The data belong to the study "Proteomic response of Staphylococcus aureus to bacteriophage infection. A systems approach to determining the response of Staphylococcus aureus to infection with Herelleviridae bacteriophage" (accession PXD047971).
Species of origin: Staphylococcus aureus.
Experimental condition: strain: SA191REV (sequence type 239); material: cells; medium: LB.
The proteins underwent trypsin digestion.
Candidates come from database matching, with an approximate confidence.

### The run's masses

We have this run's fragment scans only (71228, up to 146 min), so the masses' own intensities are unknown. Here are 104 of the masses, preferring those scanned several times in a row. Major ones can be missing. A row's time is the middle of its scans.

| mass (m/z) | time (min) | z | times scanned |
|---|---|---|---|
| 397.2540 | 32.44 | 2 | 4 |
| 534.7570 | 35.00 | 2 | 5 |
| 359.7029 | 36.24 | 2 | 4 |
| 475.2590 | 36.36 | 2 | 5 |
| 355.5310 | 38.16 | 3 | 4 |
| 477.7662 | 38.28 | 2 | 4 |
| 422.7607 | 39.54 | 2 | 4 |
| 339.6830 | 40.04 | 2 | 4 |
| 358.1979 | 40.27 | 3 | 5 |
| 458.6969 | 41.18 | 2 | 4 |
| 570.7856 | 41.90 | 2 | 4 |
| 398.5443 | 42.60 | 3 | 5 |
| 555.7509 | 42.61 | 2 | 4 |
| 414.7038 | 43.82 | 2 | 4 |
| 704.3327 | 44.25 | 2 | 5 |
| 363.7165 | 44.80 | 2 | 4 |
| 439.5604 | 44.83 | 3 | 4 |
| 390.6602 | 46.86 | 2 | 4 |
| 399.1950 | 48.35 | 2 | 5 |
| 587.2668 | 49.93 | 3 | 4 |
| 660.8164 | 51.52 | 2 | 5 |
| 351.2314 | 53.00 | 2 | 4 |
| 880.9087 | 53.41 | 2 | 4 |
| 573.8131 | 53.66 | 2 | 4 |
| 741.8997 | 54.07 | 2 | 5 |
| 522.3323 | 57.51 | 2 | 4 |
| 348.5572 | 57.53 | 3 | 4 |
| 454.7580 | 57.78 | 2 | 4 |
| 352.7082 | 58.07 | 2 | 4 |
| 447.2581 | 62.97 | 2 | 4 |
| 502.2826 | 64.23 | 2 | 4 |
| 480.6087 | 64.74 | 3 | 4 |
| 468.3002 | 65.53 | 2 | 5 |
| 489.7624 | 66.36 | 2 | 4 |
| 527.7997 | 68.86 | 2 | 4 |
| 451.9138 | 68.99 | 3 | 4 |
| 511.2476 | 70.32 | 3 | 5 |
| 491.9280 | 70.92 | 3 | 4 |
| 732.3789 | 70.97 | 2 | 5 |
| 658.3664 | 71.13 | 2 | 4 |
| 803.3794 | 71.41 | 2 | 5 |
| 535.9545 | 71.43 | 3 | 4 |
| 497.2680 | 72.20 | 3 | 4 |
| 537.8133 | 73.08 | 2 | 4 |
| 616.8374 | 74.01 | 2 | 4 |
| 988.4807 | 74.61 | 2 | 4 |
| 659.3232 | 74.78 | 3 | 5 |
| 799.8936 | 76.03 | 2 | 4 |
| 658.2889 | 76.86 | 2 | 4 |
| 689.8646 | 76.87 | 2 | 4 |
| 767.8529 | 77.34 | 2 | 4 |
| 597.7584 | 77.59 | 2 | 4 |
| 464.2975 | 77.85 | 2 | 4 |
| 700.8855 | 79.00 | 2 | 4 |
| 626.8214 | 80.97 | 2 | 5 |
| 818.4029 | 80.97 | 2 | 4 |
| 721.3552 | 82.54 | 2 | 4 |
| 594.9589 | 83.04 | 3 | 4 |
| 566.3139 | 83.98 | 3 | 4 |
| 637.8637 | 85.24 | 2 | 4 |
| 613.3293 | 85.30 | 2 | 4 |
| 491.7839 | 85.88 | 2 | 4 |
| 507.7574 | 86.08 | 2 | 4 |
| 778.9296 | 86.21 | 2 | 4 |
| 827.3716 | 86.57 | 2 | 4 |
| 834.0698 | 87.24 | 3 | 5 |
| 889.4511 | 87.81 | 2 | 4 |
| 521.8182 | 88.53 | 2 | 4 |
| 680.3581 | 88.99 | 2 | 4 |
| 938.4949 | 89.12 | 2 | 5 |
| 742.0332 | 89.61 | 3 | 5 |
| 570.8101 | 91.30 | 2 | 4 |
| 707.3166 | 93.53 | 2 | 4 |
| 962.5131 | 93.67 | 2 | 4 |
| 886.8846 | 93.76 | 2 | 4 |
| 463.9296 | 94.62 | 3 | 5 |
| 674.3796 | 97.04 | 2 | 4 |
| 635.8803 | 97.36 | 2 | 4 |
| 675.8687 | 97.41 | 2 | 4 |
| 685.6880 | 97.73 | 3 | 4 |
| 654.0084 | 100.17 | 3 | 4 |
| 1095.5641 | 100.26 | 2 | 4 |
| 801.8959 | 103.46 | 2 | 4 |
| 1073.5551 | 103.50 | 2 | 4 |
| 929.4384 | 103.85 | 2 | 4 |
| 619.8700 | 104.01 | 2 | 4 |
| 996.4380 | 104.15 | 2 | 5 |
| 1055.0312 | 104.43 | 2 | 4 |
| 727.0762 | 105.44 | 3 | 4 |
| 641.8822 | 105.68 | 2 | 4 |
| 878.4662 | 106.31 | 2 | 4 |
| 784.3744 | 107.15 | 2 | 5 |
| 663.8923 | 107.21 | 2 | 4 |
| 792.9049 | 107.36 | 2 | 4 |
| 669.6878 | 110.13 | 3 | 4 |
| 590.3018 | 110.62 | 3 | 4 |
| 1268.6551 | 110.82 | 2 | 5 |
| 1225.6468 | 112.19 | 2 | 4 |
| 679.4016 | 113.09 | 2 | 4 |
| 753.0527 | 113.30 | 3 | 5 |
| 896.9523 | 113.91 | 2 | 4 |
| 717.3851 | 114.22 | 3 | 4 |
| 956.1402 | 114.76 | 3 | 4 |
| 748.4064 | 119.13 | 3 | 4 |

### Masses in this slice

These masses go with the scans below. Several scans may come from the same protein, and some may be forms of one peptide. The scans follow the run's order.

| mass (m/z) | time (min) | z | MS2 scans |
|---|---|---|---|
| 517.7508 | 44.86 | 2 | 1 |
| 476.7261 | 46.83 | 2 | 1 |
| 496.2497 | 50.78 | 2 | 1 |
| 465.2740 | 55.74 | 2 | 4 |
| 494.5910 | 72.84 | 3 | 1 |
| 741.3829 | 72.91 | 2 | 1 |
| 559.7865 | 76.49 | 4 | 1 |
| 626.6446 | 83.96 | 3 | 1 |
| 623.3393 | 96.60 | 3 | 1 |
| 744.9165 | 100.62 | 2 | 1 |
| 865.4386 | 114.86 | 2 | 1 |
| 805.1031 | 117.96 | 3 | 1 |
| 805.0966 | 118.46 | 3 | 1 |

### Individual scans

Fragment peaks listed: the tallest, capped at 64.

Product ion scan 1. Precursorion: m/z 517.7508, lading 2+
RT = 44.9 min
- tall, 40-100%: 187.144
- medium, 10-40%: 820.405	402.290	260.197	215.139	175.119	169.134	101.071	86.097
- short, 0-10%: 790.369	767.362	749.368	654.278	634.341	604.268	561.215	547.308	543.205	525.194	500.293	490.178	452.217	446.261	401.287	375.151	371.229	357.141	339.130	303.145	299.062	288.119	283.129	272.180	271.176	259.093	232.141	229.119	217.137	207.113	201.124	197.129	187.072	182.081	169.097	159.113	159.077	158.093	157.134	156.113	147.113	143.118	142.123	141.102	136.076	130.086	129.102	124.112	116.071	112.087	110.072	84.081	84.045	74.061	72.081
Potential peptides: {"LMSVNEEGR": "firm"}
From: Probable inorganic carbon transporter subunit DabA (dabA, Q99WE9)
Explained peaks: {"175.119": "y1", "232.141": "y2", "604.268": "y5", "790.369": "y7", "158.093": "y1-NH3", "217.137": "a2", "72.081": "immonium V", "84.045": "immonium E-H2O", "86.097": "immonium L/I", "112.087": "immonium R-NH3"}
Apparently also in the isolation window: TIADSTGEIK (2+), giving y1 147.113, b2 215.139, y2 260.197, y4 446.261, y5 547.308, y6 634.341, y7 749.368, y8 820.405

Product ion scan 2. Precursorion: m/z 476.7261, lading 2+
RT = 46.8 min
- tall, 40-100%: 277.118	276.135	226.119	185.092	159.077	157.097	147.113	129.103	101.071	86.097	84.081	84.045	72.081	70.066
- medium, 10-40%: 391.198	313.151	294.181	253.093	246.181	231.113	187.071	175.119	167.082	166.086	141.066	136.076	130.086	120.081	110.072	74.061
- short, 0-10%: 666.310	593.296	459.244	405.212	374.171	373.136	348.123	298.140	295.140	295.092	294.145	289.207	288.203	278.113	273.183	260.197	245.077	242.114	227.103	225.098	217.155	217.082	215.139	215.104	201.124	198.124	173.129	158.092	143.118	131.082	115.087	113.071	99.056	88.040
Potential peptides: {"DAVDEQFK isolated at M+1": "tentative"}
From: Probable inorganic carbon transporter subunit DabA (dabA, Q99WE9), if the peptide is right
Explained peaks: {"147.113": "y1", "294.181": "y2", "666.310": "y5", "187.071": "b2", "129.103": "y1-H2O", "130.086": "y1-NH3", "405.212": "y3-NH3", "88.040": "a1", "159.077": "a2", "373.136": "internal DEQ", "72.081": "immonium V", "84.045": "immonium E-H2O", "84.081": "immonium K-NH3", "101.071": "immonium Q", "120.081": "immonium F"}

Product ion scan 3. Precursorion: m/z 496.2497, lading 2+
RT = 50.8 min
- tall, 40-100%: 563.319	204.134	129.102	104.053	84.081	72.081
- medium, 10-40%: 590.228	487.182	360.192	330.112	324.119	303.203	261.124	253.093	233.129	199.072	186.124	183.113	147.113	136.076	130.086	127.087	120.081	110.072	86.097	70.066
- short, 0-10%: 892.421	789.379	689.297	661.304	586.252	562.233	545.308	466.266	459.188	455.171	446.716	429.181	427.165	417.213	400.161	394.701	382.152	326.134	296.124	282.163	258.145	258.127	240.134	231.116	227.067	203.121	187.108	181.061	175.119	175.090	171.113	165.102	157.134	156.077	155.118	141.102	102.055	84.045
Potential peptides: unassigned

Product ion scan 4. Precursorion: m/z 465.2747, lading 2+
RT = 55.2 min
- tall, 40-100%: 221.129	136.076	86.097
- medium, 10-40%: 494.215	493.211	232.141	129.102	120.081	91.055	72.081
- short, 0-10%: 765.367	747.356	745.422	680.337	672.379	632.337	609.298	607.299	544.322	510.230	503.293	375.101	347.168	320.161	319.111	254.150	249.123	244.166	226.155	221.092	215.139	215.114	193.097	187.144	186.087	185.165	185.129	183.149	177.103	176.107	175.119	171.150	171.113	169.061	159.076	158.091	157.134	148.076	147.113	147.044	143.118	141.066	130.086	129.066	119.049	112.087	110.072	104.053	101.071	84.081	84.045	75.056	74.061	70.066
Potential peptides: {"ALIESAVAR": "firm"}
From: Probable inorganic carbon transporter subunit DabA (dabA, Q99WE9)
Explained peaks: {"175.119": "y1", "503.293": "y5", "632.337": "y6", "745.422": "y7", "185.129": "b2", "158.091": "y1-NH3", "157.134": "a2", "72.081": "immonium V", "84.045": "immonium E-H2O", "86.097": "immonium L/I", "112.087": "immonium R-NH3"}

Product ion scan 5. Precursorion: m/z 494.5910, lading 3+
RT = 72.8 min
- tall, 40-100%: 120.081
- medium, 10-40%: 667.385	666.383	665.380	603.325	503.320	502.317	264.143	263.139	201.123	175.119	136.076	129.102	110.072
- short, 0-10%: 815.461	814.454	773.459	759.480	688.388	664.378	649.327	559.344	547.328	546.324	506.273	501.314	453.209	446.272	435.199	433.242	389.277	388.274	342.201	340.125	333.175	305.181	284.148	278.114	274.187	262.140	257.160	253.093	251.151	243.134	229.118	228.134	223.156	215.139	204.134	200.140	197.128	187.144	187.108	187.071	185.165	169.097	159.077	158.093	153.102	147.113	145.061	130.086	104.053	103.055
Potential peptides: {"HDSLPVMVPPAYR": "firm"}
From: Probable inorganic carbon transporter subunit DabA (dabA, Q99WE9)
Explained peaks: {"175.119": "y1", "506.273": "y4", "603.325": "y5", "253.093": "b2", "340.125": "b3", "453.209": "b4", "649.327": "b6", "158.093": "y1-NH3", "435.199": "b4-H2O", "104.053": "immonium M", "110.072": "immonium H", "136.076": "immonium Y"}

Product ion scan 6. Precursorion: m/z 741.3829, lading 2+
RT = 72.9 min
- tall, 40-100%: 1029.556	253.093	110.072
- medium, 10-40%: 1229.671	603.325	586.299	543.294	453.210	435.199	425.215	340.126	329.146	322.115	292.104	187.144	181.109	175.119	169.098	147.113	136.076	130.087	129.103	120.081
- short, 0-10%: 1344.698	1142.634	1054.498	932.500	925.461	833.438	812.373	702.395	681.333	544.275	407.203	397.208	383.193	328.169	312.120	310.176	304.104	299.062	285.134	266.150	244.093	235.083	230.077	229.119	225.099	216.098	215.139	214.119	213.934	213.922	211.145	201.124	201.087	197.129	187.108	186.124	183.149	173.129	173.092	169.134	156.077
Same neutral mass as scan 5, in a different charge state and at about the same time. Shared peaks include that scan's b2, b3, b4, y1 and y5.
Potential peptides: {"HDSLPVMVPPAYR": "firm"}
From: Probable inorganic carbon transporter subunit DabA (dabA, Q99WE9)
Explained peaks: {"175.119": "y1", "603.325": "y5", "702.395": "y6", "833.438": "y7", "932.500": "y8", "1029.556": "y9", "1142.634": "y10", "1229.671": "y11", "1344.698": "y12", "253.093": "b2", "340.126": "b3", "453.210": "b4", "586.299": "y5-NH3", "235.083": "b2-H2O", "322.115": "b3-H2O", "435.199": "b4-H2O", "225.099": "a2", "425.215": "a4", "169.098": "internal PA", "169.134": "internal PV-CO", "173.129": "internal SL-CO", "183.149": "internal LP-CO", "197.129": "internal PV", "201.124": "internal SL", "211.145": "internal LP", "266.150": "internal PPA", "328.169": "internal PVM", "110.072": "immonium H", "136.076": "immonium Y"}

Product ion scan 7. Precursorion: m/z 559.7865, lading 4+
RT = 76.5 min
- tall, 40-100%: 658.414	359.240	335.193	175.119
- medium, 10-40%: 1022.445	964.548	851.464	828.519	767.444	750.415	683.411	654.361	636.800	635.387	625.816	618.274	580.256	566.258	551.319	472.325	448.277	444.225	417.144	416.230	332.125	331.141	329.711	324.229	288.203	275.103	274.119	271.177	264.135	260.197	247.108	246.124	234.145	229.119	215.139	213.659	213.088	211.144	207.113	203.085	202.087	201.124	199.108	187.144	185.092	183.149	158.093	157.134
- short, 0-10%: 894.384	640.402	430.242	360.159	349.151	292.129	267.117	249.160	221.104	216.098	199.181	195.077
Potential peptides: {"SQQHHFEQHLLTDYLAIR": "firm"}
From: Probable inorganic carbon transporter subunit DabA (dabA, Q99WE9)
Explained peaks: {"175.119": "y1", "288.203": "y2", "359.240": "y3", "472.325": "y4", "635.387": "y5", "750.415": "y6", "851.464": "y7", "964.548": "y8", "216.098": "b2", "618.274": "b5", "894.384": "b7", "1022.445": "b8", "580.256": "b9++", "636.800": "b10++", "158.093": "y1-NH3", "271.177": "y2-NH3"}
Apparently also in the isolation window: QYGLPIITSK (2+), giving y2 234.145, b2 292.129, y3 335.193, b3 349.151, y4 448.277, y6 658.414, y8 828.519

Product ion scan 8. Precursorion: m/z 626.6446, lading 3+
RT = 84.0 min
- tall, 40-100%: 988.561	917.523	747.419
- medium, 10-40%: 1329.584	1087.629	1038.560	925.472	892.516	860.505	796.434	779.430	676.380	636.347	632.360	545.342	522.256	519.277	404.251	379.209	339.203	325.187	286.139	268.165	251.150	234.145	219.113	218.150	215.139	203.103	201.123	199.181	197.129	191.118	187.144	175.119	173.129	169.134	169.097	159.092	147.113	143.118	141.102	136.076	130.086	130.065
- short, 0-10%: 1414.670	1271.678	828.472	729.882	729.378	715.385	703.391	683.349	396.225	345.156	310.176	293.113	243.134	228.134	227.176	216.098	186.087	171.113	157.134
Potential peptides: {"FASDWSEVRPEWGLAK": "good"}
From: Probable inorganic carbon transporter subunit DabA (dabA, Q99WE9)
Explained peaks: {"147.113": "y1", "218.150": "y2", "1271.678": "y11", "636.347": "y11++", "729.378": "y12++", "219.113": "b2", "130.086": "y1-NH3", "201.123": "y2-NH3", "191.118": "a2", "159.092": "immonium W", "729.882": "y12++ iso1"}
Apparently also in the isolation window: TLLELIEHER (2+), giving y1 175.119, b2 215.139, y5 683.349, y6 796.434, y7 925.472, y8 1038.560

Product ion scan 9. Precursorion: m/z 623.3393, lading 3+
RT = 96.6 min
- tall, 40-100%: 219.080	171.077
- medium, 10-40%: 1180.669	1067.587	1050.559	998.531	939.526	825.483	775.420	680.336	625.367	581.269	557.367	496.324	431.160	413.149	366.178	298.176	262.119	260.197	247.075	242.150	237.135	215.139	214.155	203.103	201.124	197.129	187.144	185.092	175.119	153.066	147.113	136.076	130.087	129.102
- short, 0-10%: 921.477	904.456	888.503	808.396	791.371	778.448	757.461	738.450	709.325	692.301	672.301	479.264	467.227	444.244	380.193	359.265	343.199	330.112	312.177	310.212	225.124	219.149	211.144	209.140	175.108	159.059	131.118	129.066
Potential peptides: no peptide assigned

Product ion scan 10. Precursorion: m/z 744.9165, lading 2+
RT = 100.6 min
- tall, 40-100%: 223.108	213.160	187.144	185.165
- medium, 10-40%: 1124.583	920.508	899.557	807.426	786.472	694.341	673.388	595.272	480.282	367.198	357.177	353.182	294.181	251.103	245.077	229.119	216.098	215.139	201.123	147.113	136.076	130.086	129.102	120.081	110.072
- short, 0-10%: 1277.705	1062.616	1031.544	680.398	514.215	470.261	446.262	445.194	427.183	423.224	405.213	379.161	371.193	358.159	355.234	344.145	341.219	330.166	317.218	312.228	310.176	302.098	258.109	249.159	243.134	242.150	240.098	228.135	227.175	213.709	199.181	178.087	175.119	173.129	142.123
Potential peptides: {"LVVEQLLVGDEFK": "firm"}
From: Probable inorganic carbon transporter subunit DabA (dabA, Q99WE9)
Explained peaks: {"147.113": "y1", "294.181": "y2", "423.224": "y3", "595.272": "y5", "694.341": "y6", "807.426": "y7", "920.508": "y8", "213.160": "b2", "312.228": "b3", "129.102": "y1-H2O", "130.086": "y1-NH3", "405.213": "y3-H2O", "1031.544": "y9-NH3", "185.165": "a2", "302.098": "internal GDE", "353.182": "internal EQL-H2O", "355.234": "internal QLL", "357.177": "internal VEQ", "371.193": "internal EQL", "470.261": "internal VEQL", "120.081": "immonium F"}

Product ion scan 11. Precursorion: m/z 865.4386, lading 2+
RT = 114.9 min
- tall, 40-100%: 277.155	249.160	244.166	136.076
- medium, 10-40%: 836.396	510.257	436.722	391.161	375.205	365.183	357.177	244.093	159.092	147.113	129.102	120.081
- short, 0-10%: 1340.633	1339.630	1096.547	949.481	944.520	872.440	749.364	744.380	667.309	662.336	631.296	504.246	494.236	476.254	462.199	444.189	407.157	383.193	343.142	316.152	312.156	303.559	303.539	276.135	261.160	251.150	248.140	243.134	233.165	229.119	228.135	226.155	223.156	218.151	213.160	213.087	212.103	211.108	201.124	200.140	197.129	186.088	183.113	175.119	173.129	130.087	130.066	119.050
Potential peptides: {"LYIDQFLSSWTMPK isolated at M+1": "firm"}
From: Probable inorganic carbon transporter subunit DabA (dabA, Q99WE9)
Explained peaks: {"147.113": "y1", "244.166": "y2", "375.205": "y3", "476.254": "y4", "662.336": "y5", "749.364": "y6", "836.396": "y7", "949.481": "y8", "1096.547": "y9", "1339.630": "y11", "277.155": "b2", "129.102": "y1-H2O", "130.087": "y1-NH3", "226.155": "y2-H2O", "249.160": "a2", "173.129": "internal LS-CO", "183.113": "internal LS-H2O", "201.124": "internal LS", "229.119": "internal ID", "233.165": "internal FL-CO", "244.093": "internal DQ", "248.140": "internal QF-CO", "261.160": "internal FL", "276.135": "internal QF", "357.177": "internal IDQ", "391.161": "internal DQF", "462.199": "internal SSWT", "504.246": "internal IDQF", "120.081": "immonium F", "136.076": "immonium Y", "159.092": "immonium W", "1340.633": "y11 iso1"}

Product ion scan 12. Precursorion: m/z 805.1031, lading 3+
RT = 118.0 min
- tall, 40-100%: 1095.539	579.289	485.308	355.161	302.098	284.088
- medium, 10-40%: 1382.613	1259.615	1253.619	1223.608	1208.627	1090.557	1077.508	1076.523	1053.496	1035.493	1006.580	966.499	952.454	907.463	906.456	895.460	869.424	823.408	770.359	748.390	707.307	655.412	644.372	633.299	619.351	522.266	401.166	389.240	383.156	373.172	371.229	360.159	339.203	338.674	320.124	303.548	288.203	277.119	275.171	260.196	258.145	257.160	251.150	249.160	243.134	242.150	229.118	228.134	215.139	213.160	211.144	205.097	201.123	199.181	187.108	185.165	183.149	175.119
Potential peptides: {"HIEAAGPFETIGIAGFFGLPIQK": "firm"}
From: Probable inorganic carbon transporter subunit DabA (dabA, Q99WE9)
Explained peaks: {"275.171": "y2", "485.308": "y4", "655.412": "y6", "1006.580": "y9", "251.150": "b2", "522.266": "b5", "579.289": "b6", "338.674": "b7++", "823.408": "b8", "952.454": "b9", "1053.496": "b10", "1223.608": "b12", "257.160": "y2-H2O", "258.145": "y2-NH3", "371.229": "y3-NH3", "1035.493": "b10-H2O", "242.150": "internal GIA", "339.203": "internal PIQ"}
Apparently also in the isolation window: EGDVIEAFEMVEIK (2+), giving y2 260.196, b3 302.098, y3 389.240, b4 401.166, y5 619.351, y6 748.390, y7 895.460, y8 966.499, y9 1095.539, y10 1208.627

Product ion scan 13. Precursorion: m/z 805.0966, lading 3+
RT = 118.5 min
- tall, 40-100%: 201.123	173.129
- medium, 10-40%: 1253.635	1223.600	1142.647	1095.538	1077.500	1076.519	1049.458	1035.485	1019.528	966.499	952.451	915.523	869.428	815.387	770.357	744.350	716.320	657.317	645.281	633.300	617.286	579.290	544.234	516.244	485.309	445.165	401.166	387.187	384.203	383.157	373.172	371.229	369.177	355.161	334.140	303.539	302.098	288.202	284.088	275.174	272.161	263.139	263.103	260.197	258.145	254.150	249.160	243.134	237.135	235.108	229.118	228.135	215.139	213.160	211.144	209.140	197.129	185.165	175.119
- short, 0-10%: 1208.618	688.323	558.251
The same precursor as scan 12 and at about the same time. The peaks in common include that scan's b6, b9, b12, y2 and y4.
Potential peptides: {"HIEAAGPFETIGIAGFFGLPIQK": "tentative"}
From: Probable inorganic carbon transporter subunit DabA (dabA, Q99WE9), if the peptide is right
Explained peaks: {"275.174": "y2", "485.309": "y4", "579.290": "b6", "952.451": "b9", "1223.600": "b12", "258.145": "y2-NH3", "371.229": "y3-NH3", "1035.485": "b10-H2O"}

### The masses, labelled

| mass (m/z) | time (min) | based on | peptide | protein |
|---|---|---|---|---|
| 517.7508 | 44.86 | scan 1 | LMSVNEEGR | dabA |
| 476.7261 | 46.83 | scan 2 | DAVDEQFK isolated at M+1 (uncertain) | dabA, if the peptide is right |
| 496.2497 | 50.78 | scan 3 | unknown | - |
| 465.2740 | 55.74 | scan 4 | ALIESAVAR | dabA |
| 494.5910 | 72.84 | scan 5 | HDSLPVMVPPAYR | dabA |
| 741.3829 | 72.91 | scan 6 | HDSLPVMVPPAYR | dabA |
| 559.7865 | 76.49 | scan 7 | SQQHHFEQHLLTDYLAIR | dabA |
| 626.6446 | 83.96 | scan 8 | FASDWSEVRPEWGLAK | dabA |
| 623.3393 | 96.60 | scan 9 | unknown | - |
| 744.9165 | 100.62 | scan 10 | LVVEQLLVGDEFK | dabA |
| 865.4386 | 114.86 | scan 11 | LYIDQFLSSWTMPK isolated at M+1 | dabA |
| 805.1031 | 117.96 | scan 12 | HIEAAGPFETIGIAGFFGLPIQK | dabA |
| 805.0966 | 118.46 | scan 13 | HIEAAGPFETIGIAGFFGLPIQK (uncertain) | dabA, if the peptide is right |

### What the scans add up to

- Scans 1, 4, 5, 6, 7, 8, 10, 11 and 12: 8 peptides of Probable inorganic carbon transporter subunit DabA (dabA, Q99WE9). These scans cover residues 61-69, 173-186, 260-290, 435-457, 466-478, 729-744 and 888-896 of its 901 residues. Scans 2 and 13 may belong here too.